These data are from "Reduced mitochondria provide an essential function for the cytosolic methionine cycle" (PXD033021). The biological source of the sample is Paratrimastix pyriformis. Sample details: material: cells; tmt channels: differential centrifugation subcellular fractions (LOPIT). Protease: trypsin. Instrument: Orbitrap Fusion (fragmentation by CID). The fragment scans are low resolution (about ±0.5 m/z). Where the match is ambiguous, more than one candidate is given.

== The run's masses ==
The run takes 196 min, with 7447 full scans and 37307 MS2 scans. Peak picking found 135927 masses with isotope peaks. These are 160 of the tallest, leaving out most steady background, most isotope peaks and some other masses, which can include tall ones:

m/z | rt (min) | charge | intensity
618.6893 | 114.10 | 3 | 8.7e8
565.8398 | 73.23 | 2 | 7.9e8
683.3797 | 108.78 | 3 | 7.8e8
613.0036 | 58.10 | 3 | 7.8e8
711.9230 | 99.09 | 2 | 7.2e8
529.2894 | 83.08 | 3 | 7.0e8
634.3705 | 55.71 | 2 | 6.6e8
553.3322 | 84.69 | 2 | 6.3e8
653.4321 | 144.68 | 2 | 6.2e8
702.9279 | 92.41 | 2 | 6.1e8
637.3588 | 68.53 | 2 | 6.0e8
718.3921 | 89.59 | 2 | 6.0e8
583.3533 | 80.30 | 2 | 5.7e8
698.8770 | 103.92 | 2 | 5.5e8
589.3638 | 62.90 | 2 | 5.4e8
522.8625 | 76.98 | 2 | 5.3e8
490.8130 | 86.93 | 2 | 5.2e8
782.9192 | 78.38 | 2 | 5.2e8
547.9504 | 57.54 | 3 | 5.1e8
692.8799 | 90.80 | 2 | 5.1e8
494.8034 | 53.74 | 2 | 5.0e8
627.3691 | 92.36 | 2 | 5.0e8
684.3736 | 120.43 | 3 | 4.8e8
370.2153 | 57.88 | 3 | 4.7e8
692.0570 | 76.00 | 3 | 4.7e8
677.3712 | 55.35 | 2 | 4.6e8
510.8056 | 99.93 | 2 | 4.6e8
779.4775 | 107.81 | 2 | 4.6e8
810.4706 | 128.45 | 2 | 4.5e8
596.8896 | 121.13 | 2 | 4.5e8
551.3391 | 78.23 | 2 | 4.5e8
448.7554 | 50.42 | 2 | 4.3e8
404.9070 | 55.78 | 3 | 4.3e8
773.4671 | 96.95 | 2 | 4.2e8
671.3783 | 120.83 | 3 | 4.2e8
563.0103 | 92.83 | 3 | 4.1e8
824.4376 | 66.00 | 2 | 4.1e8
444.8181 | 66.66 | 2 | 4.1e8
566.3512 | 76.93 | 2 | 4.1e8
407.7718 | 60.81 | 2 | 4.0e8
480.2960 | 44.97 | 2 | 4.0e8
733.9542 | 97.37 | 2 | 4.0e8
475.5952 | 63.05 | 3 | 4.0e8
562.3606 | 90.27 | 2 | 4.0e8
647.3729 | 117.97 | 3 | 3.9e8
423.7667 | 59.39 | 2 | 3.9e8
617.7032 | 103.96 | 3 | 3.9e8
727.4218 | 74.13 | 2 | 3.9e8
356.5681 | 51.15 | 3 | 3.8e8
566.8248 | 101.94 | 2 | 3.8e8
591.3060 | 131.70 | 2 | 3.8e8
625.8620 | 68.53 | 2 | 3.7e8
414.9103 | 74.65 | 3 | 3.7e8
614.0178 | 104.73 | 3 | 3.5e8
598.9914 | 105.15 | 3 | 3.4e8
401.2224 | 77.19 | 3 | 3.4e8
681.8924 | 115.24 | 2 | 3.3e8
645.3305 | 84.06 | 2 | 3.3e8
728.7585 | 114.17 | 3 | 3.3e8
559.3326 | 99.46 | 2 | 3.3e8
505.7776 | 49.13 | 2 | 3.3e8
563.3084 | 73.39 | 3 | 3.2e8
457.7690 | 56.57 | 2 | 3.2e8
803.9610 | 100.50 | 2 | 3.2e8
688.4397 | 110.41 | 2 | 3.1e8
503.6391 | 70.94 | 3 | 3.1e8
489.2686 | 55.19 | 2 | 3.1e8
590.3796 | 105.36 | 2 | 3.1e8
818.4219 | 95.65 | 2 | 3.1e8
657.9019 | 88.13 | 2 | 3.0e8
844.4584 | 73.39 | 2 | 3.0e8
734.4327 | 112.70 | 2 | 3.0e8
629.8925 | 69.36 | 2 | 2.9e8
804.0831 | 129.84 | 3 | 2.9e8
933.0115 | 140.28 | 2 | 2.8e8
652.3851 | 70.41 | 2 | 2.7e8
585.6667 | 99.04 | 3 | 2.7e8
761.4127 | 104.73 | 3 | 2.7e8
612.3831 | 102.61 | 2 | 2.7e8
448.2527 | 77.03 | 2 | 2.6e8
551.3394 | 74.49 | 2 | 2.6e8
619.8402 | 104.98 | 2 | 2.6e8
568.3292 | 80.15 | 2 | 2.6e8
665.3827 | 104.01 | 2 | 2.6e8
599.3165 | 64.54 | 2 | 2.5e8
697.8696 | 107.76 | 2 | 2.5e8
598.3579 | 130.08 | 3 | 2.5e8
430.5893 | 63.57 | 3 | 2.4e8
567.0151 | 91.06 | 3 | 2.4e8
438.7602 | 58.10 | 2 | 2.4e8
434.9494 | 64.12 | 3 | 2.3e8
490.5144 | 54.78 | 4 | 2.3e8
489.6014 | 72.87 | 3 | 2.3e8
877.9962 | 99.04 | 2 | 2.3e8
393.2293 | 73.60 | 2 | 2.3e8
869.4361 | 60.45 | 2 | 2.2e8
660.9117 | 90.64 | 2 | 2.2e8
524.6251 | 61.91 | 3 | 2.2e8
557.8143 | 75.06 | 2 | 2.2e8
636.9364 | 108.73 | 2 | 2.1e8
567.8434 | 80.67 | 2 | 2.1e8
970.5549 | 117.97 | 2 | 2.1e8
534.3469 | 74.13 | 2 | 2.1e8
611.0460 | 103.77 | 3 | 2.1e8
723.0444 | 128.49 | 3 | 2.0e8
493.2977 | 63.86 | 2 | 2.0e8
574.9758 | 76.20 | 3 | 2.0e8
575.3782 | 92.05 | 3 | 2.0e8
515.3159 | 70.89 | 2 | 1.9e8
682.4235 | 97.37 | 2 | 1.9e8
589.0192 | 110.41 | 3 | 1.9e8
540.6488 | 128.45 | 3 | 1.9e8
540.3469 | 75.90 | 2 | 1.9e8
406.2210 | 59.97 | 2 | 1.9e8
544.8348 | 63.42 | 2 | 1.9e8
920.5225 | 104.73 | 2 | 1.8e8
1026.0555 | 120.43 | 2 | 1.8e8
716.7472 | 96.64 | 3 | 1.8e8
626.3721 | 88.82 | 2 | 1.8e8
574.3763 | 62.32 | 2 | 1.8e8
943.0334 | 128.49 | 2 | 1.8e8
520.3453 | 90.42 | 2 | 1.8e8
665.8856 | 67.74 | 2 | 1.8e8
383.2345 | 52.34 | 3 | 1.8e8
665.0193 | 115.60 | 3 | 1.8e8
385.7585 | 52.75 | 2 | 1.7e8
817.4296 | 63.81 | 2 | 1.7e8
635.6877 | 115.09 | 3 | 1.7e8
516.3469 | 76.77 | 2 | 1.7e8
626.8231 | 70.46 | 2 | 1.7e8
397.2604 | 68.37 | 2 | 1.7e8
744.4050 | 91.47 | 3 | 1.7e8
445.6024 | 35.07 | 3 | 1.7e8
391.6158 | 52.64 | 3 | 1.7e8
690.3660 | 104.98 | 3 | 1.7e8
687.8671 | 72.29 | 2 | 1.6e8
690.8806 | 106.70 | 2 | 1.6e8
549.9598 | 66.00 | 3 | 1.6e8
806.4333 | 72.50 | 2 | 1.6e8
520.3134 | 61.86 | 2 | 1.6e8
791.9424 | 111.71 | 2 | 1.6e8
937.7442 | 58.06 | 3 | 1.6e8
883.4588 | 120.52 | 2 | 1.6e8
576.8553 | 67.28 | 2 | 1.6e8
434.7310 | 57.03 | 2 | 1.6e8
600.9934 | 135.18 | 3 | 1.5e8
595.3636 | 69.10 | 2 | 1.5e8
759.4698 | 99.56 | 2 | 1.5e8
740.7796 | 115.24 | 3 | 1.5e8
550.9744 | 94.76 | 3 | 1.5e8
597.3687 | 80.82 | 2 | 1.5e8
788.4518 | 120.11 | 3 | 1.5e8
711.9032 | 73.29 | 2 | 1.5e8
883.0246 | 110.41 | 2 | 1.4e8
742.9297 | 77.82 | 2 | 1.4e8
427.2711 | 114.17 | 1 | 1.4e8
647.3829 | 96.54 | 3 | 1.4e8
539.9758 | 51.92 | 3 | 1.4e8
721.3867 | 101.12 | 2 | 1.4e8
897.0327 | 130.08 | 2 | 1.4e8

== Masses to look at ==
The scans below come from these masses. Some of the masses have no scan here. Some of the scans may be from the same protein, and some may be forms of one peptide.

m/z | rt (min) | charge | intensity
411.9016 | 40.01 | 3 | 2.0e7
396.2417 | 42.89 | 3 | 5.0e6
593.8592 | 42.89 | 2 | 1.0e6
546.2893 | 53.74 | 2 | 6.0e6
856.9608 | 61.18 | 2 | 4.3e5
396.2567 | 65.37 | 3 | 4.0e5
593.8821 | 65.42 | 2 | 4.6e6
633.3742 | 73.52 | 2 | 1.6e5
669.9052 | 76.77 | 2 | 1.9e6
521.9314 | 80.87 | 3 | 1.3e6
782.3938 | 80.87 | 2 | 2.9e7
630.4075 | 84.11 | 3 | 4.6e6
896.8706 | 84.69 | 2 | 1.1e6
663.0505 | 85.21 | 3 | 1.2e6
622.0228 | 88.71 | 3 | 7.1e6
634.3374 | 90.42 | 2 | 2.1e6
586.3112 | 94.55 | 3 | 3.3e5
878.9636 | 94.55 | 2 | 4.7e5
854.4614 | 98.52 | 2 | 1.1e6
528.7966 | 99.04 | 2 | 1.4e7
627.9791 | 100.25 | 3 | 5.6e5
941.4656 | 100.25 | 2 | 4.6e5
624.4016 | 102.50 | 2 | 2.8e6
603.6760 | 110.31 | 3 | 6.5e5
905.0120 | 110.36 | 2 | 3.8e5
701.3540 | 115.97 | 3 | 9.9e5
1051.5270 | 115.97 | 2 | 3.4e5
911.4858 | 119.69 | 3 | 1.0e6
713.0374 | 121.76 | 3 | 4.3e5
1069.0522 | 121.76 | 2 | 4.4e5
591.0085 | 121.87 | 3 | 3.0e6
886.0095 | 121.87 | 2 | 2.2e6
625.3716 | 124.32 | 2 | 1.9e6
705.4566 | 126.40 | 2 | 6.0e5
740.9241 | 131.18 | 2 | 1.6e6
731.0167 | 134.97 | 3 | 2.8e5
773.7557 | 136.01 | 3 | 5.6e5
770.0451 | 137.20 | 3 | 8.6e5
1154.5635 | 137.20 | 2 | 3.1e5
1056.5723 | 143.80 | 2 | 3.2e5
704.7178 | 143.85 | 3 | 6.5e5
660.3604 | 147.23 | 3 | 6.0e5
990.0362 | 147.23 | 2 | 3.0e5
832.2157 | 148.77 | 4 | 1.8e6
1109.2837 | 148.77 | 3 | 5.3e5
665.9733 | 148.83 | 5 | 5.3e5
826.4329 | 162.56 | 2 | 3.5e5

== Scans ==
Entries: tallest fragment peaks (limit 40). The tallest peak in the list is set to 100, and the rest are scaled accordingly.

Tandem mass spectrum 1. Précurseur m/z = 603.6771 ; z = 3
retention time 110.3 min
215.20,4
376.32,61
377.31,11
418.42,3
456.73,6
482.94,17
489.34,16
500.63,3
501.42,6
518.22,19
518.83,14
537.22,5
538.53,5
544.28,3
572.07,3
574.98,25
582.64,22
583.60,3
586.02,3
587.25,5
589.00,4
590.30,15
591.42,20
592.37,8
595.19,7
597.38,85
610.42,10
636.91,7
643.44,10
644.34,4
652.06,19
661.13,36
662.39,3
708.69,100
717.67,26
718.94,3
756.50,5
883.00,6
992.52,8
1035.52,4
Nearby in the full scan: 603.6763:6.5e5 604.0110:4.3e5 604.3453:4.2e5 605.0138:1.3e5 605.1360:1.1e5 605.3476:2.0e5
Best hit: (tmt)-AAGDYQEALATLK(tmt)
Confidence: 0.99
What each peak is:
376.32  y1
489.34  y2
590.30  y3
544.28  b4
418.42  b6²⁺
482.94  b7²⁺
1035.52  b8
518.22  b8²⁺
574.98  b9²⁺
610.42  b10²⁺
717.67  b12²⁺
643.44  y4-H2O
756.50  y5-H2O
652.06  b11-H2O²⁺
708.69  b12-H2O²⁺
661.13  b11²⁺ or y4
377.31  y1 iso1

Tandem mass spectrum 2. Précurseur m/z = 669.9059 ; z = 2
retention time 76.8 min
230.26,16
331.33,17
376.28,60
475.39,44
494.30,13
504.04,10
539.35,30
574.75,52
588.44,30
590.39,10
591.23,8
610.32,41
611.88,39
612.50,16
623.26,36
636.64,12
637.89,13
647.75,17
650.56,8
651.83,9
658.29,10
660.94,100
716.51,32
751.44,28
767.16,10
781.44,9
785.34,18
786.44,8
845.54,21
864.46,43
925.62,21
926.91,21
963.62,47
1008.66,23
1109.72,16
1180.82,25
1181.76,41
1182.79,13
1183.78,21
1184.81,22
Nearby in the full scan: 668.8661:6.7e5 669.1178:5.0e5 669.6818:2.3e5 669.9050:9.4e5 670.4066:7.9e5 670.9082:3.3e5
Best hit: (tmt)-TYEQIVK(tmt)
Confidence: 0.99
What each peak is:
376.28  y1
475.39  y2
588.44  y3
716.51  y4
845.54  y5
1008.66  y6
331.33  b1
494.30  b2
623.26  b3
751.44  b4
864.46  b5
963.62  b6
660.94  parent-H2O²⁺

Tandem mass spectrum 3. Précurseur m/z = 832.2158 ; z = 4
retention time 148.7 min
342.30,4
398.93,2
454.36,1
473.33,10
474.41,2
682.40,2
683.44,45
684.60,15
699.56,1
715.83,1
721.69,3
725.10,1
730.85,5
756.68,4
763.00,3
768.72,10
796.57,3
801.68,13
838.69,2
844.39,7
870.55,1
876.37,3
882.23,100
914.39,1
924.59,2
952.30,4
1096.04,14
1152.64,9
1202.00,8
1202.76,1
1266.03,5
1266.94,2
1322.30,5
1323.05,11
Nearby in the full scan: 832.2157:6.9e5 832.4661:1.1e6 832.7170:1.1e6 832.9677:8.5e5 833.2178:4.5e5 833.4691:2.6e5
Best hit: (tmt)-ELGELVGELNNNPNC(cam)HGILVQLPLPK(tmt)
Confidence: 0.90
What each peak is:
473.33  y2
683.44  y4
342.30  y4²⁺
796.57  y5
924.59  y6
952.30  y24³⁺
870.55  b6
1096.04  b18²⁺
1202.00  b20²⁺
1266.03  b21²⁺
1322.30  b22²⁺
474.41  y2 iso1
684.60  y4 iso1

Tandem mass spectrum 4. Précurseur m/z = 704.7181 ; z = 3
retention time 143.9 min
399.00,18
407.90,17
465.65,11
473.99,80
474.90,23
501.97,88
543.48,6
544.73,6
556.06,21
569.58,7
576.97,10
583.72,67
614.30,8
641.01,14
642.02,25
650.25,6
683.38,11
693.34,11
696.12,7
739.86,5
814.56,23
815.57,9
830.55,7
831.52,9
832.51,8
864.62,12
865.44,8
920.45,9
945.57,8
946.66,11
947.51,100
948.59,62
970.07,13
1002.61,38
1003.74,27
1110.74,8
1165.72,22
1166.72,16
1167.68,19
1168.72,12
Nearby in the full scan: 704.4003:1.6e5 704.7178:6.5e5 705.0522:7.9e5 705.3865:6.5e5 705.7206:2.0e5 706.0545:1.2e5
Best hit: (tmt)-TIVASLMGYPNTDFVVR
Confidence: 0.90
What each peak is:
947.51  y8
473.99  y8²⁺
1110.74  y9
556.06  y9²⁺
1167.68  y10
650.25  y11²⁺
543.48  b3
614.30  b4
814.56  b6
407.90  b6²⁺
945.57  b7
1002.61  b8
501.97  b8²⁺
1165.72  b9
583.72  b9²⁺
739.86  b12²⁺
920.45  b15²⁺
641.01  y11-H2O²⁺
683.38  b5-H2O
815.57  b6 iso1
948.59  y8 iso1
1003.74  b8 iso1
1166.72  b9 iso1
1168.72  y10 iso1

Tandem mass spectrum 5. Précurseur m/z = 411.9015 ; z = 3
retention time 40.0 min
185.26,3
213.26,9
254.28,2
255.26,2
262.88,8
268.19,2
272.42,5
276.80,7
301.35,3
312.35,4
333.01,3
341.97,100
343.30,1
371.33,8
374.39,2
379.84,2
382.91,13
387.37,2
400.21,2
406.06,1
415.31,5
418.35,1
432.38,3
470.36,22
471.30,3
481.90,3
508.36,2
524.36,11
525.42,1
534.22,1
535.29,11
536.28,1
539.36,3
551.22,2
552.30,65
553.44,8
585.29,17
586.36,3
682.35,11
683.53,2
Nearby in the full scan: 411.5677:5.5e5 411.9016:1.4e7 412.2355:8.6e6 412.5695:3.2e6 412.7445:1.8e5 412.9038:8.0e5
Best hit: (tmt)-ANHPDVVPR
Confidence: 0.99
What each peak is:
272.42  y2
371.33  y3
470.36  y4
585.29  y5
682.35  y6
341.97  y6²⁺
301.35  b1
415.31  b2
552.30  b3
276.80  b3²⁺
382.91  b5²⁺
432.38  b6²⁺
481.90  b7²⁺
254.28  y2-H2O
535.29  b3-NH3
387.37  a2
524.36  a3
471.30  y4 iso1
536.28  b3-NH3 iso1
553.44  b3 iso1
586.36  y5 iso1
683.53  y6 iso1

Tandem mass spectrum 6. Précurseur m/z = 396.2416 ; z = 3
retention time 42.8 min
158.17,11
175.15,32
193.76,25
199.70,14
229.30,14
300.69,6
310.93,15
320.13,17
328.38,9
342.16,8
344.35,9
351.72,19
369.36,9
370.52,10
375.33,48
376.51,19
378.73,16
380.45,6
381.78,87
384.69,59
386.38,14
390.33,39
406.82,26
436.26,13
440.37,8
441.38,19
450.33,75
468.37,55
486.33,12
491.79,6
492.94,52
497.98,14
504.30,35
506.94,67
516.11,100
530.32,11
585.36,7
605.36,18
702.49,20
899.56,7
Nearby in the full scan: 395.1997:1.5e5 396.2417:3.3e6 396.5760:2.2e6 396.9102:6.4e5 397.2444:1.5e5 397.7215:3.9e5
Best hit: (tmt)-RVPTESIR
Confidence: 0.99
What each peak is:
175.15  y1
375.33  y3
504.30  y4
605.36  y5
702.49  y6
351.72  y6²⁺
386.38  b1
193.76  b1²⁺
342.16  b4²⁺
406.82  b5²⁺
899.56  b6
450.33  b6²⁺
506.94  b7²⁺
158.17  y1-NH3
486.33  y4-H2O
468.37  b2-NH3
441.38  b6-H2O²⁺
497.98  b7-H2O²⁺
390.33  parent-H2O³⁺

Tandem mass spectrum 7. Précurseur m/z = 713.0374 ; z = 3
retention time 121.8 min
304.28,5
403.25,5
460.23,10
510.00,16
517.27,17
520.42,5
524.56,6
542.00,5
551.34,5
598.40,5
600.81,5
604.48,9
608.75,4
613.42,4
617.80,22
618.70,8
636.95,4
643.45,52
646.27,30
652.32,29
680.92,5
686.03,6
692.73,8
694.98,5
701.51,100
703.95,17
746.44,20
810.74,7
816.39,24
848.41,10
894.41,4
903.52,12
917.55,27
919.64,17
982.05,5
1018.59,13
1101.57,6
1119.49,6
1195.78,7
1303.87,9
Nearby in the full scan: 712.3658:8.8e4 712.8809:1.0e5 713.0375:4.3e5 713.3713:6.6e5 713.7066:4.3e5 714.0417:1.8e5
Best hit: (tmt)-FGIN(deam)SVAVDTSVAENVER
Confidence: 0.90
What each peak is:
304.28  y2
403.25  y3
517.27  y4
646.27  y5
816.39  y7
903.52  y8
1119.49  y10
694.98  y13²⁺
848.41  b6
919.64  b7
460.23  b7²⁺
1018.59  b8
510.00  b8²⁺
617.80  b10²⁺
746.44  b13²⁺
917.55  b16²⁺
982.05  b17²⁺
1101.57  y10-H2O
551.34  y10-H2O²⁺
600.81  y11-H2O²⁺
686.03  y13-H2O²⁺
608.75  b10-H2O²⁺
652.32  b11-H2O²⁺

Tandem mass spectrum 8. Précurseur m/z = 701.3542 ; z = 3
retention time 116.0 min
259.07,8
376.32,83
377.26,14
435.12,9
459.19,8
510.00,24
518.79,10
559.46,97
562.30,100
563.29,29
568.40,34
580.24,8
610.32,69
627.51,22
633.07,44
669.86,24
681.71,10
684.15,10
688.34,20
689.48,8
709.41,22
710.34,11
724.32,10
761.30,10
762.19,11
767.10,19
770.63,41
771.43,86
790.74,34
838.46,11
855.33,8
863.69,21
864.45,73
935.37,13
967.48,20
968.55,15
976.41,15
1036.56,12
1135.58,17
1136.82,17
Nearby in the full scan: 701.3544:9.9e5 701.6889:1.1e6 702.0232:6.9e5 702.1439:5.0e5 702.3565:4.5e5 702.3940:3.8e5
Best hit: (tmt)-NVC(cam)TC(cam)ATVEEFWK(tmt)
Confidence: 0.99
What each peak is:
376.32  y1
562.30  y2
709.41  y3
838.46  y4
967.48  y5
935.37  b6
1036.56  b7
518.79  b7²⁺
1135.58  b8
568.40  b8²⁺
633.07  b9²⁺
770.63  b11²⁺
459.19  b6-H2O²⁺
510.00  b7-H2O²⁺
559.46  b8-H2O²⁺
688.34  b10-H2O²⁺
377.26  y1 iso1
563.29  y2 iso1
710.34  y3 iso1
968.55  y5 iso1

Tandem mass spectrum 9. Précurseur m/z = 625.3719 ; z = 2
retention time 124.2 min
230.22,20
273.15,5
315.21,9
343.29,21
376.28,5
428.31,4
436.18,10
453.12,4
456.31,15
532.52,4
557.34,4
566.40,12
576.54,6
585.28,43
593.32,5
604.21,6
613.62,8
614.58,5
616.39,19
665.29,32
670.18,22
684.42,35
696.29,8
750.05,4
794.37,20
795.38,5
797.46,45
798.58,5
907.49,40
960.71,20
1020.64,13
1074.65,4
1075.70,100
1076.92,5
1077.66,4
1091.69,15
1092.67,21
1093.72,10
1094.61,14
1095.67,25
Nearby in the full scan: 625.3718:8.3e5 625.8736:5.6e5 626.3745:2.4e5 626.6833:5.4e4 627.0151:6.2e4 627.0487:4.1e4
Best hit: (tmt)-LLEVLYDR
Confidence: 0.99
What each peak is:
453.12  y3
566.40  y4
665.29  y5
794.37  y6
907.49  y7
343.29  b1
456.31  b2
585.28  b3
684.42  b4
797.46  b5
960.71  b6
1075.70  b7
273.15  y2-NH3
436.18  y3-NH3
315.21  a1
428.31  a2
557.34  a3
616.39  parent-H2O²⁺
795.38  y6 iso1
798.58  b5 iso1

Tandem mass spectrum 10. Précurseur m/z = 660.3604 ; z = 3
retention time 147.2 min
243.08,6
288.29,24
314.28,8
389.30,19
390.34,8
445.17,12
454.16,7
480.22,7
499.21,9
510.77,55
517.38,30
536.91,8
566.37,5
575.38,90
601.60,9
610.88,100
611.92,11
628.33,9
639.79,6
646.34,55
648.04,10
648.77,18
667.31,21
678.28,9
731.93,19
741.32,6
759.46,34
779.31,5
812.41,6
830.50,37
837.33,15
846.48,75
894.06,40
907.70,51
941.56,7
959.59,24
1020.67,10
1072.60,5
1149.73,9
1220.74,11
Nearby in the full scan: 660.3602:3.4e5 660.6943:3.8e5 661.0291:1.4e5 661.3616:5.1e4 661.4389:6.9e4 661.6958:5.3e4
Best hit: (tmt)-VSFDTQLEAIEQTLR
Confidence: 0.99
What each peak is:
288.29  y2
389.30  y3
517.38  y4
646.34  y5
759.46  y6
830.50  y7
959.59  y8
480.22  y8²⁺
1072.60  y9
536.91  y9²⁺
907.70  b6
1020.67  b7
510.77  b7²⁺
1149.73  b8
575.38  b8²⁺
1220.74  b9
610.88  b9²⁺
667.31  b10²⁺
731.93  b11²⁺
846.48  b13²⁺
628.33  y5-H2O
941.56  y8-H2O
566.37  b8-H2O²⁺
894.06  b14-H2O²⁺

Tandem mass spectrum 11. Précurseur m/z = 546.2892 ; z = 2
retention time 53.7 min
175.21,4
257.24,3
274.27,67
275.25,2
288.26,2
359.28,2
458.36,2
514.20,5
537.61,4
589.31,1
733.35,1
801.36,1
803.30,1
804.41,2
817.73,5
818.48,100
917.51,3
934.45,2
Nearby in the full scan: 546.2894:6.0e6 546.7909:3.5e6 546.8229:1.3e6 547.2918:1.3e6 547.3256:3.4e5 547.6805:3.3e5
Best hit: (tmt)-EVMNDVR
Confidence: 0.90
What each peak is:
175.21  y1
274.27  y2
359.28  b1
458.36  b2
818.48  b5
917.51  b6
257.24  y2-NH3

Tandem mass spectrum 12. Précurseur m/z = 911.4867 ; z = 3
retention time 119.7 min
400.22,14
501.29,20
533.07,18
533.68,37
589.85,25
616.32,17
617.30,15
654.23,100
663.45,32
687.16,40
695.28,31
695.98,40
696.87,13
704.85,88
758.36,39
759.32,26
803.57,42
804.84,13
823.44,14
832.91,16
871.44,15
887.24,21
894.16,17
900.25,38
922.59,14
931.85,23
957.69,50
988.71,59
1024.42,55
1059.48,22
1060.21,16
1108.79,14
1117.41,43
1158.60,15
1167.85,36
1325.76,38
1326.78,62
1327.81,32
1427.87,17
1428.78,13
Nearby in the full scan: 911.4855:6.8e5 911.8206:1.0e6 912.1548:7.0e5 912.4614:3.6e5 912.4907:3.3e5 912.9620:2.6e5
Best hit: (tmt)-DVLHELELQTPASQAIAADTPQR
Confidence: 0.99
What each peak is:
400.22  y3
501.29  y4
616.32  y5
687.16  y6
758.36  y7
871.44  y8
1325.76  y13
663.45  y13²⁺
823.44  b5
533.68  b7²⁺
589.85  b8²⁺
931.85  b15²⁺
1059.48  b18²⁺
887.24  b14-H2O²⁺
922.59  b15-H2O²⁺
704.85  b10²⁺ or y14-H2O²⁺
1158.60  b20-NH3²⁺ or b20-H2O²⁺

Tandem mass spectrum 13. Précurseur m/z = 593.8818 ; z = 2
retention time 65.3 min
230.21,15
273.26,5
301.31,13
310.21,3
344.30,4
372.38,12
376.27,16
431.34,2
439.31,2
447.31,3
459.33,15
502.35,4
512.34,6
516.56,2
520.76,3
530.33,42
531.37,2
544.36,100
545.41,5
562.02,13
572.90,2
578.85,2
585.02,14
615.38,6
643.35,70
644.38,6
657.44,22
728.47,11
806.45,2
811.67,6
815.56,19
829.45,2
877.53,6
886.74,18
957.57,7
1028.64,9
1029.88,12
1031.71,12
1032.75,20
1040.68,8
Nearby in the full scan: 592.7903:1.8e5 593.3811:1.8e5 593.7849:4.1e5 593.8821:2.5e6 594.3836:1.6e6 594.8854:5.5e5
Best hit: (tmt)-AASALPAK(tmt)
Confidence: 0.99
What each peak is:
376.27  y1
447.31  y2
544.36  y3
657.44  y4
728.47  y5
815.56  y6
886.74  y7
301.31  b1
372.38  b2
459.33  b3
530.33  b4
643.35  b5
811.67  b7
512.34  b4-H2O
273.26  a1
344.30  a2
431.34  a3
502.35  a4
615.38  a5
585.02  parent-H2O²⁺
531.37  b4 iso1
545.41  y3 iso1
644.38  b5 iso1

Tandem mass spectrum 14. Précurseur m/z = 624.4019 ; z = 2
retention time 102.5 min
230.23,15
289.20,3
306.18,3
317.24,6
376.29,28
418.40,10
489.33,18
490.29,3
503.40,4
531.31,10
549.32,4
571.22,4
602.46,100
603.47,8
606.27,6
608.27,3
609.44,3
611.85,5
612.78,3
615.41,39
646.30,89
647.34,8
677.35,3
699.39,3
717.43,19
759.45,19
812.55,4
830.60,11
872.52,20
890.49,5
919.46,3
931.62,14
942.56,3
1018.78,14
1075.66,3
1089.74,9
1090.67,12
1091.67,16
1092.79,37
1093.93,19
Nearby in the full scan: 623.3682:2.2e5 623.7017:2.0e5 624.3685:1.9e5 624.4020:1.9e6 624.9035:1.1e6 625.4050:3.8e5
Best hit: (tmt)-STLDLLK(tmt)
Confidence: 0.99
What each peak is:
376.29  y1
489.33  y2
602.46  y3
717.43  y4
830.60  y5
931.62  y6
317.24  b1
418.40  b2
531.31  b3
646.30  b4
759.45  b5
872.52  b6
699.39  y4-H2O
812.55  y5-H2O
289.20  a1
503.40  a3
615.41  parent-H2O²⁺
490.29  y2 iso1
603.47  y3 iso1
647.34  b4 iso1

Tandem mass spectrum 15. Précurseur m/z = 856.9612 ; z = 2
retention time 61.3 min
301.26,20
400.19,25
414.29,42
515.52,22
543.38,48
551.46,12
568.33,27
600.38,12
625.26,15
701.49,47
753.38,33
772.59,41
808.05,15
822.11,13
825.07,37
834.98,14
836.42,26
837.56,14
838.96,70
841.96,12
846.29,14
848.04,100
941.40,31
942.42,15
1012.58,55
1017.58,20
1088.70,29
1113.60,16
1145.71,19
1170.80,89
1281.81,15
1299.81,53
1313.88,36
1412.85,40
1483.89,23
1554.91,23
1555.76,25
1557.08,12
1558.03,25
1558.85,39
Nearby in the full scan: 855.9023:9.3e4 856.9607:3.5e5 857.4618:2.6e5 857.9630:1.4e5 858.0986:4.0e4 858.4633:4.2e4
Best hit: (tmt)-ALEGTASTGAGPAPAGR
Confidence: 0.99
What each peak is:
400.19  y4
568.33  y6
625.26  y7
753.38  y9
941.40  y11
1012.58  y12
1113.60  y13
1170.80  y14
1299.81  y15
1412.85  y16
301.26  b1
414.29  b2
543.38  b3
600.38  b4
701.49  b5
772.59  b6
1017.58  b9
1088.70  b10
1145.71  b11
1313.88  b13
551.46  y6-NH3
836.42  y10-H2O
1281.81  y15-H2O
515.52  a3
848.04  parent-H2O²⁺
837.56  y10-H2O iso1
942.42  y11 iso1

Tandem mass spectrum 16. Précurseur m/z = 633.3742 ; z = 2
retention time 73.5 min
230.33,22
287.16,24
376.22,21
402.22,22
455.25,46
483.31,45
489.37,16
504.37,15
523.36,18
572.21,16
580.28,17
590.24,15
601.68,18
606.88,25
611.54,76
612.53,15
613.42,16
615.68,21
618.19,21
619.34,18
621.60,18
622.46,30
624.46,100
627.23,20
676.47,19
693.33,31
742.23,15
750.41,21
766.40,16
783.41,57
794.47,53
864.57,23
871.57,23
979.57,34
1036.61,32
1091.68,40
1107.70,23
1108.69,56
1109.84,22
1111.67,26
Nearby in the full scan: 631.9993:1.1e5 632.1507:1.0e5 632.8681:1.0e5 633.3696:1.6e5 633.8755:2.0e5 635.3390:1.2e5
Best hit: (tmt)-GPVPLTPAER
Confidence: 0.85
What each peak is:
783.41  y7
979.57  y9
287.16  b1
483.31  b3
580.28  b4
693.33  b5
794.47  b6
1091.68  b9
766.40  y7-NH3
455.25  a3
624.46  parent-H2O²⁺

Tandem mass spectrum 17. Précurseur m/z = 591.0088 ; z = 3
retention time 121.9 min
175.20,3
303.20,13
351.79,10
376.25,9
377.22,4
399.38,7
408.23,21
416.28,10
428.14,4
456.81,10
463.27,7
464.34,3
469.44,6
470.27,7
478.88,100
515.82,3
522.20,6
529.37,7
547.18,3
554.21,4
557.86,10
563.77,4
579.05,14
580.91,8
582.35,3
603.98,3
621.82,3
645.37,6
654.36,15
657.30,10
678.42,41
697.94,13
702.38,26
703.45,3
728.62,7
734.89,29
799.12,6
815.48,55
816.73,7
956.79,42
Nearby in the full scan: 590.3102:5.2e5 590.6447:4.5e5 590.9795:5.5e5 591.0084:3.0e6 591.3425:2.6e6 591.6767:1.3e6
Best hit: (tmt)-SQTVGLPMAQLLQR
Confidence: 0.99
What each peak is:
175.20  y1
303.20  y2
416.28  y3
529.37  y4
657.30  y5
478.88  y8²⁺
563.77  y10²⁺
645.37  b4
702.38  b5
351.79  b5²⁺
815.48  b6
408.23  b6²⁺
456.81  b7²⁺
557.86  b9²⁺
621.82  b10²⁺
678.42  b11²⁺
734.89  b12²⁺
799.12  b13²⁺
703.45  b5 iso1

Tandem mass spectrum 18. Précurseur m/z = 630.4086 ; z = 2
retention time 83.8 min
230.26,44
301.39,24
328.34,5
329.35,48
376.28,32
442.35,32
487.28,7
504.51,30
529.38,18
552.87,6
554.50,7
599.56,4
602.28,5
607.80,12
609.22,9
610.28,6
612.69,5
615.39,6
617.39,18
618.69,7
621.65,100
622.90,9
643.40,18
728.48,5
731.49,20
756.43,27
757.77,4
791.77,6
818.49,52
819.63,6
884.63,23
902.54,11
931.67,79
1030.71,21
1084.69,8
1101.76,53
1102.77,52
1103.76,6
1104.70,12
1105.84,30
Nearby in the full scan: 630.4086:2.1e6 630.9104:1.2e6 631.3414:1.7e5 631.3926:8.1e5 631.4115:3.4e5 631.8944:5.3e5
Best hit: (tmt)-VLSNLQK(tmt)
Confidence: 0.99
What each peak is:
376.28  y1
504.51  y2
617.39  y3
731.49  y4
818.49  y5
931.67  y6
329.35  b1
442.35  b2
529.38  b3
643.40  b4
756.43  b5
884.63  b6
487.28  y2-NH3
599.56  y3-H2O
301.39  a1
615.39  a4
728.48  a5
621.65  parent-H2O²⁺
819.63  y5 iso1

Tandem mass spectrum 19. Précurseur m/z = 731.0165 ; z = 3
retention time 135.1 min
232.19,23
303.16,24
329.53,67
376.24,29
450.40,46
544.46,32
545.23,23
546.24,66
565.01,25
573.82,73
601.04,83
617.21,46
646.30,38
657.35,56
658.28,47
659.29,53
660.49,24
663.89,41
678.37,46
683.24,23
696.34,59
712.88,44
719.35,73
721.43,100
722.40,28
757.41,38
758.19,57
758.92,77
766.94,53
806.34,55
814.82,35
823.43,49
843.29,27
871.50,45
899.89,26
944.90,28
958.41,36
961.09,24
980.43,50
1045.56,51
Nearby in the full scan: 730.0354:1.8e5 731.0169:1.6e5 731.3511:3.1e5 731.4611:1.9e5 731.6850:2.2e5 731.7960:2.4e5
Best hit: (tmt)-STFMFDSPDQGADLFAGR
Confidence: 0.99
What each peak is:
232.19  y2
303.16  y3
450.40  y4
678.37  y6
806.34  y8
573.82  y11²⁺
617.21  y12²⁺
696.34  b4
843.29  b5
958.41  b6
1045.56  b7
757.41  b12²⁺
814.82  b13²⁺
871.50  b14²⁺
944.90  b15²⁺
980.43  b16²⁺
565.01  y11-H2O²⁺
712.88  b11-H2O²⁺

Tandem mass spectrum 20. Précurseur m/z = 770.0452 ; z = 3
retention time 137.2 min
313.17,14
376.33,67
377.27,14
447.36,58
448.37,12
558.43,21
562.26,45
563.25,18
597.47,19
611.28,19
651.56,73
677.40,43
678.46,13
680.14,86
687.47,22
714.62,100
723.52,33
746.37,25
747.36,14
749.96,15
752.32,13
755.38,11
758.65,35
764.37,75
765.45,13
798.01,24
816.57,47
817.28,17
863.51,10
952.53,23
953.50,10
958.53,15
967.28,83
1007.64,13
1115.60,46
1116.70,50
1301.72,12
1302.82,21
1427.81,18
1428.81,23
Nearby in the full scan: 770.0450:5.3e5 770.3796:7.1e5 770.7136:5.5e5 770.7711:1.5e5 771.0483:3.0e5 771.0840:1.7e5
Best hit: (tmt)-FSFPDEYWGSVSDDAK(tmt)
Confidence: 0.99
What each peak is:
376.33  y1
447.36  y2
562.26  y3
677.40  y4
863.51  y6
1007.64  y8
597.47  y9²⁺
611.28  b3
952.53  b6
1115.60  b7
558.43  b7²⁺
1301.72  b8
651.56  b8²⁺
680.14  b9²⁺
723.52  b10²⁺
816.57  b12²⁺
967.28  b15²⁺
746.37  y5-H2O
714.62  b10-H2O²⁺
448.37  y2 iso1
563.25  y3 iso1
678.46  y4 iso1
953.50  b6 iso1

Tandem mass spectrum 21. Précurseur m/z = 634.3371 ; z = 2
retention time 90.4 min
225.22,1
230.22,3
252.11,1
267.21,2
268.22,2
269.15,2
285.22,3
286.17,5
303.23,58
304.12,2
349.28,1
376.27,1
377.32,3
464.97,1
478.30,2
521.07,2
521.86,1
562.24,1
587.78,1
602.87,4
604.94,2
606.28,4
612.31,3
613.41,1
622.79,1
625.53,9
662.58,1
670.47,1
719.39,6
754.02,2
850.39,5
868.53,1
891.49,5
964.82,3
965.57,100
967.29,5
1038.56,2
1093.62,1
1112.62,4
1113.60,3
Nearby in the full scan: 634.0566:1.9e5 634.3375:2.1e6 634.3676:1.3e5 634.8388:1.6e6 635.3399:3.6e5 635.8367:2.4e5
Best hit: (tmt)-FTQLMDQR
Confidence: 0.99
What each peak is:
303.23  y2
891.49  y7
377.32  b1
606.28  b3
719.39  b4
850.39  b5
965.57  b6
285.22  y2-H2O
286.17  y2-NH3
625.53  parent-H2O²⁺

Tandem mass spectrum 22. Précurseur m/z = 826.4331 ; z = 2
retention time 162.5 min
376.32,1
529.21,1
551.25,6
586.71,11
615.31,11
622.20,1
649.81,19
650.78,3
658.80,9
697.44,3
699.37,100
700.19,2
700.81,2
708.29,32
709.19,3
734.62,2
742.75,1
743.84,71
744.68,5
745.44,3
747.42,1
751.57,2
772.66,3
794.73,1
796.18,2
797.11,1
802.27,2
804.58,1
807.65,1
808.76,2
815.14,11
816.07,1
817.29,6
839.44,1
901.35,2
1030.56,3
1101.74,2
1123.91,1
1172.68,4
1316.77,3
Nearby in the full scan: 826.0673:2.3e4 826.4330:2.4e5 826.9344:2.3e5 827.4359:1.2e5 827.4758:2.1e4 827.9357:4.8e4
Best hit: (tmt)-IMANIEEAAGSVAF
Confidence: 0.90
What each peak is:
551.25  y6
751.57  y8
772.66  b5
901.35  b6
1030.56  b7
1101.74  b8
1172.68  b9
1316.77  b11

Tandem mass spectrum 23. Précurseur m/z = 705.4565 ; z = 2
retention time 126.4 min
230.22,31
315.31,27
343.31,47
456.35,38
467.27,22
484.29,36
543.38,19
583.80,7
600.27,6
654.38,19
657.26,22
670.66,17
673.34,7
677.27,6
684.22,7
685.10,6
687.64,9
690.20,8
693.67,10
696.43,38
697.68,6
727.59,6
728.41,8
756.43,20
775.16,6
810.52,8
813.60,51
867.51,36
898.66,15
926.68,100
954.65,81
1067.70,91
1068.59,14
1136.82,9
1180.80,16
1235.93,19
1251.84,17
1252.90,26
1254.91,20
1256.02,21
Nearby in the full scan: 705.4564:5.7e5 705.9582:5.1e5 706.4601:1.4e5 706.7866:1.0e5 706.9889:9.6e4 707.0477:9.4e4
Best hit: (tmt)-ILSGGVGIPLVR
Confidence: 0.99
What each peak is:
484.29  y4
654.38  y6
810.52  y8
867.51  y9
954.65  y10
1067.70  y11
343.31  b1
456.35  b2
543.38  b3
600.27  b4
657.26  b5
756.43  b6
813.60  b7
926.68  b8
1136.82  b10
1235.93  b11
467.27  y4-NH3
315.31  a1
728.41  a6
898.66  a8
696.43  parent-H2O²⁺
1068.59  y11 iso1

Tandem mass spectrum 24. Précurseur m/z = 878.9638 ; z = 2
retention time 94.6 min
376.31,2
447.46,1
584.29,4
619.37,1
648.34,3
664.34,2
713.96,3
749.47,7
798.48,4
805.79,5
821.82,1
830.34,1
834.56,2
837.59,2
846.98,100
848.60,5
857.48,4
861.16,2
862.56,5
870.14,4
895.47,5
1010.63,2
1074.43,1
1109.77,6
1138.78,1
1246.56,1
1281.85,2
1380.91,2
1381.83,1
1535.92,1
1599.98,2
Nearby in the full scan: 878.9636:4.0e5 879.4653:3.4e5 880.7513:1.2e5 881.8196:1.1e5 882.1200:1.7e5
Best hit: (tmt)-M(ox)VGDVDFETAAK(tmt)
Confidence: 0.90
What each peak is:
447.46  y2
895.47  y6
1109.77  y8
648.34  b4
862.56  b6
870.14  parent-H2O²⁺

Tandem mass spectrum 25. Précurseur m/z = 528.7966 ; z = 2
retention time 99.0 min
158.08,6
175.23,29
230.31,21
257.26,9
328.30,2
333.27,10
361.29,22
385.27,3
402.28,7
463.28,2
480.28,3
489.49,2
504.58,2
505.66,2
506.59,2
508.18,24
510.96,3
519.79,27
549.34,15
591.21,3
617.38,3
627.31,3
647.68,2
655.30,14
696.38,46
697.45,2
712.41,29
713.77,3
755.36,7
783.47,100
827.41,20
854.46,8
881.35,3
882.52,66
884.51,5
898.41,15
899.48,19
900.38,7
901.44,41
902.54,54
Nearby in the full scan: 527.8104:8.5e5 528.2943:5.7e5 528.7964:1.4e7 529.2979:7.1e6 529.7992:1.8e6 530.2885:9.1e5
Best hit: (tmt)-MFFGAVR
Confidence: 0.99
What each peak is:
175.23  y1
402.28  y4
549.34  y5
696.38  y6
361.29  b1
508.18  b2
655.30  b3
712.41  b4
783.47  b5
882.52  b6
158.08  y1-NH3
257.26  y2-NH3
328.30  y3-NH3
385.27  y4-NH3
333.27  a1
480.28  a2
627.31  a3
755.36  a5
854.46  a6
519.79  parent-H2O²⁺
697.45  y6 iso1

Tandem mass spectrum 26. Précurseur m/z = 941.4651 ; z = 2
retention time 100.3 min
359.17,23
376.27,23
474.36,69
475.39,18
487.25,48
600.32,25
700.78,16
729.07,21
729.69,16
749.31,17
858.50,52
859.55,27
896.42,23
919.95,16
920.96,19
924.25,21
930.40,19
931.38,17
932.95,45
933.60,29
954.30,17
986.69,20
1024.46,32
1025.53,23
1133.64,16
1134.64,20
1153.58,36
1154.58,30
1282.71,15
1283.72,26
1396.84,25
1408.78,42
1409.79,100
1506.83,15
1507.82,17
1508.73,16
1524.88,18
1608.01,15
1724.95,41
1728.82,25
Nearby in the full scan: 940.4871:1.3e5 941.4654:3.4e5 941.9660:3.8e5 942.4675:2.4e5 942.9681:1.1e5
Best hit: (tmt)-EQLEEAGFC(cam)DVVTR
Confidence: 0.99
What each peak is:
474.36  y4
749.31  y6
896.42  y7
1024.46  y9
1153.58  y10
1282.71  y11
359.17  b1
487.25  b2
600.32  b3
729.69  b4
858.50  b5
986.69  b7
1133.64  b8
1408.78  b10
1507.82  b11
475.39  y4 iso1
859.55  b5 iso1
1025.53  y9 iso1
1154.58  y10 iso1
1508.73  b11 iso1

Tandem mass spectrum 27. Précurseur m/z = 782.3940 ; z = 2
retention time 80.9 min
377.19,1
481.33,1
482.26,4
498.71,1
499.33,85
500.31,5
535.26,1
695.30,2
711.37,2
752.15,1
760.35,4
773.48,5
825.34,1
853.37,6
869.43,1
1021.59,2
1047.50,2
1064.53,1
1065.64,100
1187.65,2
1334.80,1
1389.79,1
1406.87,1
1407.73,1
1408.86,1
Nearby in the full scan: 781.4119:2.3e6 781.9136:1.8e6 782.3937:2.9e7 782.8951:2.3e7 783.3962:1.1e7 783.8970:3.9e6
Best hit: (tmt)-FGTC(cam)GTPDPNLR
Confidence: 0.99
What each peak is:
499.33  y4
1187.65  y11
377.19  b1
535.26  b3
695.30  b4
853.37  b6
1065.64  b8
482.26  y4-NH3
1047.50  b8-H2O
773.48  parent-H2O²⁺
500.31  y4 iso1

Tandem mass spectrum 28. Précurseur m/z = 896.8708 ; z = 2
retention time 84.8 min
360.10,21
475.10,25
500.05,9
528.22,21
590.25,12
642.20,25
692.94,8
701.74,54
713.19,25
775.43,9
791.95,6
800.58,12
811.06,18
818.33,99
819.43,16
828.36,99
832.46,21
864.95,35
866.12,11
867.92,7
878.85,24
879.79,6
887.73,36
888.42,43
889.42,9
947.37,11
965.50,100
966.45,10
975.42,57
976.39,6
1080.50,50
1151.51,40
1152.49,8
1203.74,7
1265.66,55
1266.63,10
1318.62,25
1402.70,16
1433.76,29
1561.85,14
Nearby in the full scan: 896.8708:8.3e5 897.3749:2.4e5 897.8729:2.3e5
Best hit: (ac)-SGGFHNADFPMDDQGR
Confidence: 0.99
What each peak is:
360.10  y3
475.10  y4
590.25  y5
818.33  y7
965.50  y8
1080.50  y9
1151.51  y10
1265.66  y11
1402.70  y12
701.74  y12²⁺
775.43  y13²⁺
832.46  y15²⁺
528.22  b5
642.20  b6
713.19  b7
828.36  b8
975.42  b9
1203.74  b11
1318.62  b12
1433.76  b13
1561.85  b14
692.94  y12-H2O²⁺
947.37  y8-H2O or a9
887.73  parent-H2O²⁺
819.43  y7 iso1
966.45  y8 iso1
976.39  b9 iso1
1152.49  y10 iso1
1266.63  y11 iso1

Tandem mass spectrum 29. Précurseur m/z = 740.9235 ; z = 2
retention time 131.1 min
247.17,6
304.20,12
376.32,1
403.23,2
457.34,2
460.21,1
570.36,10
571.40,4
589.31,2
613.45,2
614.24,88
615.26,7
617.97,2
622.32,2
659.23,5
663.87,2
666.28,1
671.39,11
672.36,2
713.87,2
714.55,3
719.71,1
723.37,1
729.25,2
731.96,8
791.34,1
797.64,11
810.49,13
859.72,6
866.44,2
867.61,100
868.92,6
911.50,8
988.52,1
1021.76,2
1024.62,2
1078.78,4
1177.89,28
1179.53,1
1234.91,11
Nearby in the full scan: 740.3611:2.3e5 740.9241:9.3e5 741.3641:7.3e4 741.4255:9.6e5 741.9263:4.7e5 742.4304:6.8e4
Best hit: (tmt)-AGVITPVPGGVGPM
Confidence: 0.99
What each peak is:
247.17  y2
304.20  y3
403.23  y4
460.21  y5
614.24  y7
810.49  y9
911.50  y10
457.34  b3
570.36  b4
671.39  b5
867.61  b7
1021.76  b9
1078.78  b10
1177.89  b11
1234.91  b12
731.96  parent-H2O²⁺
571.40  b4 iso1
615.26  y7 iso1
672.36  b5 iso1

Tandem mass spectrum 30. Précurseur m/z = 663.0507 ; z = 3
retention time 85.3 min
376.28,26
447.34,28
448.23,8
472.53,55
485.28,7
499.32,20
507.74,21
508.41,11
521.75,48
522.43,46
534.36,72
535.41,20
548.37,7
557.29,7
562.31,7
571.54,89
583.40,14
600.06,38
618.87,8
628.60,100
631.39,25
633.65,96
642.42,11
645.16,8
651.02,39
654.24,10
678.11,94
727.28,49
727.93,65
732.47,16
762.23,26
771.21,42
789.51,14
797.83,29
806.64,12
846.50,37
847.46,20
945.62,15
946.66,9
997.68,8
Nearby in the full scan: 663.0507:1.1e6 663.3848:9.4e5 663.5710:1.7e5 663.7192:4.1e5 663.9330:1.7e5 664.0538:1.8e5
Best hit: (tmt)-YIAGHGDVVGGVVSAK(tmt)
Confidence: 0.99
What each peak is:
376.28  y1
447.34  y2
534.36  y3
732.47  y5
789.51  y6
846.50  y7
945.62  y8
472.53  b7²⁺
521.75  b8²⁺
571.54  b9²⁺
600.06  b10²⁺
628.60  b11²⁺
678.11  b12²⁺
727.28  b13²⁺
771.21  b14²⁺
806.64  b15²⁺
562.31  b9-H2O²⁺
448.23  y2 iso1
535.41  y3 iso1
847.46  y7 iso1
946.66  y8 iso1

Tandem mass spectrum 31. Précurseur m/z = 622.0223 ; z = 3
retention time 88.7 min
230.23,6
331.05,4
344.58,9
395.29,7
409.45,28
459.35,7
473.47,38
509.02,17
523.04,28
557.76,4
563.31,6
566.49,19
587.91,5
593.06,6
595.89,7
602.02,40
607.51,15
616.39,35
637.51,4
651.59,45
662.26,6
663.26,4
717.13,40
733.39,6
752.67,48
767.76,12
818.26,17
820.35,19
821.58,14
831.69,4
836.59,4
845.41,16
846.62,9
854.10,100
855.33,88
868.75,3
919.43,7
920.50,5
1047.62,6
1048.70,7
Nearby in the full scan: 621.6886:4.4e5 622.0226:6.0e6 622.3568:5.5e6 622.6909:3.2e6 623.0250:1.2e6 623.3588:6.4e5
Best hit: (tmt)-TK(tmt)EQVSAVMAWR
Confidence: 0.99
What each peak is:
563.31  y4
662.26  y5
733.39  y6
820.35  y7
919.43  y8
1047.62  y9
767.76  y11²⁺
331.05  b1
344.58  b2²⁺
409.45  b3²⁺
473.47  b4²⁺
523.04  b5²⁺
566.49  b6²⁺
602.02  b7²⁺
651.59  b8²⁺
717.13  b9²⁺
752.67  b10²⁺
845.41  b11²⁺
593.06  b7-H2O²⁺
836.59  b11-H2O²⁺
616.39  parent-H2O³⁺
920.50  y8 iso1

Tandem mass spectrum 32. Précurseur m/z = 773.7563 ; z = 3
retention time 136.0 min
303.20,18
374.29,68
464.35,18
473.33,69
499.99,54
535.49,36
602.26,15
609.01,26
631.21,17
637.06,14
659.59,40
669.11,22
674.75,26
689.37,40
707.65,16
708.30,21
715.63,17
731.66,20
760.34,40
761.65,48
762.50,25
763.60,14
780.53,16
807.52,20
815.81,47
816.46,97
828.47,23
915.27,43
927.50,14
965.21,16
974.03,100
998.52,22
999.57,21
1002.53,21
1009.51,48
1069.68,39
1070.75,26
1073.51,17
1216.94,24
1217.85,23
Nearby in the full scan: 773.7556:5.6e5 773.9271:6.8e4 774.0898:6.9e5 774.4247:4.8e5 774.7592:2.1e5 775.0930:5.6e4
Best hit: (tmt)-TLLVGDVAAFTNQASEVAQR
Confidence: 0.99
What each peak is:
303.20  y2
374.29  y3
473.33  y4
602.26  y5
689.37  y6
760.34  y7
1002.53  y9
828.47  b6
927.50  b7
464.35  b7²⁺
998.52  b8
499.99  b8²⁺
1069.68  b9
535.49  b9²⁺
609.01  b10²⁺
659.59  b11²⁺
780.53  b13²⁺
815.81  b14²⁺
1009.51  b18²⁺
1073.51  b19²⁺
707.65  b12-H2O²⁺
915.27  b16-H2O²⁺
1070.75  b9 iso1

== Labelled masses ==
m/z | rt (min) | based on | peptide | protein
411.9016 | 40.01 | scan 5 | (tmt)-ANHPDVVPR | Phosphorylase superfamily protein (A0ABQ8UQ64)
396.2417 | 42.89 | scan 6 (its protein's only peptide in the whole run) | (tmt)-RVPTESIR | DNA2/NAM7 helicase helicase domain-containing protein (A0ABQ8UPK2) (rests on one peptide)
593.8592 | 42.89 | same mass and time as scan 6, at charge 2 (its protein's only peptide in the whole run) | (tmt)-RVPTESIR | DNA2/NAM7 helicase helicase domain-containing protein (A0ABQ8UPK2) (rests on one peptide)
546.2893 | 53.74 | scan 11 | (tmt)-EVMNDVR | Bifunctional protein FolD 2 (A0ABQ8USU7)
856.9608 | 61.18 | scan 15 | (tmt)-ALEGTASTGAGPAPAGR | Serine/threonine-protein kinase Chk2 (A0ABQ8UQF8)
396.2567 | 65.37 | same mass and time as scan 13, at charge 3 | (tmt)-AASALPAK(tmt) | Serine/threonine-protein kinase Chk2 (A0ABQ8UQF8)
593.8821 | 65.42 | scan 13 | (tmt)-AASALPAK(tmt) | Serine/threonine-protein kinase Chk2 (A0ABQ8UQF8)
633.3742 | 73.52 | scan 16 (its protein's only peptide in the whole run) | (tmt)-GPVPLTPAER | G-patch domain (A0ABQ8USG9) (rests on one peptide)
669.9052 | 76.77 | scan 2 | (tmt)-TYEQIVK(tmt) | ODAD1 central coiled coil region domain-containing protein (A0ABQ8UTX8)
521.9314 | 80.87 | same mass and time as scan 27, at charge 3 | (tmt)-FGTC(cam)GTPDPNLR | Phosphorylase superfamily protein (A0ABQ8UQ64)
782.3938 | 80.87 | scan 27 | (tmt)-FGTC(cam)GTPDPNLR | Phosphorylase superfamily protein (A0ABQ8UQ64)
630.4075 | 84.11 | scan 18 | (tmt)-VLSNLQK(tmt) | Class I SAM-dependent methyltransferase (A0ABQ8UBT9)
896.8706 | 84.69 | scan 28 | (ac)-SGGFHNADFPMDDQGR | Phosphorylase superfamily protein (A0ABQ8UQ64)
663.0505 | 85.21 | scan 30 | (tmt)-YIAGHGDVVGGVVSAK(tmt) | Methionine gamma-lyase (A0ABQ8UQM8)
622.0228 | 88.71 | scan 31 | (tmt)-TK(tmt)EQVSAVMAWR | Methionine gamma-lyase (A0ABQ8UQM8)
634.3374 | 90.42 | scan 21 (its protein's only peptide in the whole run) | (tmt)-FTQLMDQR | Structural maintenance of chromosomes protein 1 (A0ABQ8UC62) (rests on one peptide)
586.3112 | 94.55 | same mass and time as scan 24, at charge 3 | (tmt)-M(ox)VGDVDFETAAK(tmt) | Bifunctional protein FolD 2 (A0ABQ8USU7)
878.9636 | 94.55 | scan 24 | (tmt)-M(ox)VGDVDFETAAK(tmt) | Bifunctional protein FolD 2 (A0ABQ8USU7)
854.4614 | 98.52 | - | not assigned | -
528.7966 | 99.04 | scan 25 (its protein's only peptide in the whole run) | (tmt)-MFFGAVR | FHA domain-interacting nucleolar phosphoprotein (A0ABQ8UUE3) (rests on one peptide)
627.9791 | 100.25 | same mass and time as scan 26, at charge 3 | (tmt)-EQLEEAGFC(cam)DVVTR | Class I SAM-dependent methyltransferase (A0ABQ8UBT9)
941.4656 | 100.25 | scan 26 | (tmt)-EQLEEAGFC(cam)DVVTR | Class I SAM-dependent methyltransferase (A0ABQ8UBT9)
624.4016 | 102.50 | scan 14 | (tmt)-STLDLLK(tmt) | CCR4-NOT transcription complex subunit 10 (A0ABQ8UF71)
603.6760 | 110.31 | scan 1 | (tmt)-AAGDYQEALATLK(tmt) | CCR4-NOT transcription complex subunit 10 (A0ABQ8UF71)
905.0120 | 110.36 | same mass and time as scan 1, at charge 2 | (tmt)-AAGDYQEALATLK(tmt) | CCR4-NOT transcription complex subunit 10 (A0ABQ8UF71)
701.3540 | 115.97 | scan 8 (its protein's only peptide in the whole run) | (tmt)-NVC(cam)TC(cam)ATVEEFWK(tmt) | Eukaryotic initiation factor 4e (A0ABQ8UMZ5) (rests on one peptide)
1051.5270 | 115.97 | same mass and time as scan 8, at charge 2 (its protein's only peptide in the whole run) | (tmt)-NVC(cam)TC(cam)ATVEEFWK(tmt) | Eukaryotic initiation factor 4e (A0ABQ8UMZ5) (rests on one peptide)
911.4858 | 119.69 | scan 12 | (tmt)-DVLHELELQTPASQAIAADTPQR | ODAD1 central coiled coil region domain-containing protein (A0ABQ8UTX8)
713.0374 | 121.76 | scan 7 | (tmt)-FGIN(deam)SVAVDTSVAENVER | Methionine gamma-lyase (A0ABQ8UQM8)
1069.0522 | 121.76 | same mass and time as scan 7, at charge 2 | (tmt)-FGIN(deam)SVAVDTSVAENVER | Methionine gamma-lyase (A0ABQ8UQM8)
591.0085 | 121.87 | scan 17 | (tmt)-SQTVGLPMAQLLQR | Bifunctional protein FolD 2 (A0ABQ8USU7)
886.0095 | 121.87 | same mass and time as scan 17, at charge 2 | (tmt)-SQTVGLPMAQLLQR | Bifunctional protein FolD 2 (A0ABQ8USU7)
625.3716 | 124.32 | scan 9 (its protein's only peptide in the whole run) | (tmt)-LLEVLYDR | MAPK/MAK/MRK overlapping kinase (A0ABQ8UVT8) (rests on one peptide)
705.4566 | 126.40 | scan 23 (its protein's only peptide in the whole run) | (tmt)-ILSGGVGIPLVR | Casein kinase I (A0ABQ8UN89) (rests on one peptide)
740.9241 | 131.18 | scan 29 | (tmt)-AGVITPVPGGVGPM | Bifunctional protein FolD 2 (A0ABQ8USU7)
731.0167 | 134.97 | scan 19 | (tmt)-STFMFDSPDQGADLFAGR | Methionine gamma-lyase (A0ABQ8UQM8)
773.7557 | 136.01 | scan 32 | (tmt)-TLLVGDVAAFTNQASEVAQR | ODAD1 central coiled coil region domain-containing protein (A0ABQ8UTX8)
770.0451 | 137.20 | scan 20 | (tmt)-FSFPDEYWGSVSDDAK(tmt) | Serine/threonine-protein kinase Chk2 (A0ABQ8UQF8)
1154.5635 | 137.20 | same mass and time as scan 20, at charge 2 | (tmt)-FSFPDEYWGSVSDDAK(tmt) | Serine/threonine-protein kinase Chk2 (A0ABQ8UQF8)
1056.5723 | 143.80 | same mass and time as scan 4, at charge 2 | (tmt)-TIVASLMGYPNTDFVVR | Phosphorylase superfamily protein (A0ABQ8UQ64)
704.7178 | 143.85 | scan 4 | (tmt)-TIVASLMGYPNTDFVVR | Phosphorylase superfamily protein (A0ABQ8UQ64)
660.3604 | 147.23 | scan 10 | (tmt)-VSFDTQLEAIEQTLR | ODAD1 central coiled coil region domain-containing protein (A0ABQ8UTX8)
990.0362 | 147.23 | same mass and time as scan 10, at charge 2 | (tmt)-VSFDTQLEAIEQTLR | ODAD1 central coiled coil region domain-containing protein (A0ABQ8UTX8)
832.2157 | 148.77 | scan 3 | (tmt)-ELGELVGELNNNPNC(cam)HGILVQLPLPK(tmt) | Bifunctional protein FolD 2 (A0ABQ8USU7)
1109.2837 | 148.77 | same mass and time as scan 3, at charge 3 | (tmt)-ELGELVGELNNNPNC(cam)HGILVQLPLPK(tmt) | Bifunctional protein FolD 2 (A0ABQ8USU7)
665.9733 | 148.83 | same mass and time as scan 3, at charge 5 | (tmt)-ELGELVGELNNNPNC(cam)HGILVQLPLPK(tmt) | Bifunctional protein FolD 2 (A0ABQ8USU7)
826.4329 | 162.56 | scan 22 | (tmt)-IMANIEEAAGSVAF | Methionine gamma-lyase (A0ABQ8UQM8)

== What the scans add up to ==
- Scans 1 and 14: 2 peptides of CCR4-NOT transcription complex subunit 10 (PAPYR_8443, A0ABQ8UF71). These scans cover residues 294-306 and 484-490 of its 923 residues.
- Scans 2, 10, 12 and 32: 4 peptides of ODAD1 central coiled coil region domain-containing protein (PAPYR_2210, A0ABQ8UTX8). These scans cover residues 17-36, 136-158, 184-190 and 209-223 of its 645 residues.
- Scans 3, 11, 17, 24 and 29: 5 peptides of Bifunctional protein FolD 2 (PAPYR_3253, A0ABQ8USU7). These scans cover residues 24-30, 88-113, 180-193, 258-269 and 271-284 of its 336 residues.
- Scans 4, 5, 27 and 28: 4 peptides of Phosphorylase superfamily protein (PAPYR_2358, A0ABQ8UQ64). These scans cover residues 2-17, 73-89, 104-115 and 168-176 of its 299 residues.
- Scans 7, 19, 22, 30 and 31: 5 peptides of Methionine gamma-lyase (PAPYR_5066, A0ABQ8UQM8). These scans cover residues 86-103, 123-136, 178-195 and 264-291 of its 450 residues.
- Scans 13, 15 and 20: 3 peptides of Serine/threonine-protein kinase Chk2 (PAPYR_4297, A0ABQ8UQF8). These scans cover residues 379-394, 638-654 and 680-687 of its 821 residues.
- Scans 18 and 26: 2 peptides of Class I SAM-dependent methyltransferase (PAPYR_9097, A0ABQ8UBT9). These scans cover residues 5-11 and 178-191 of its 204 residues.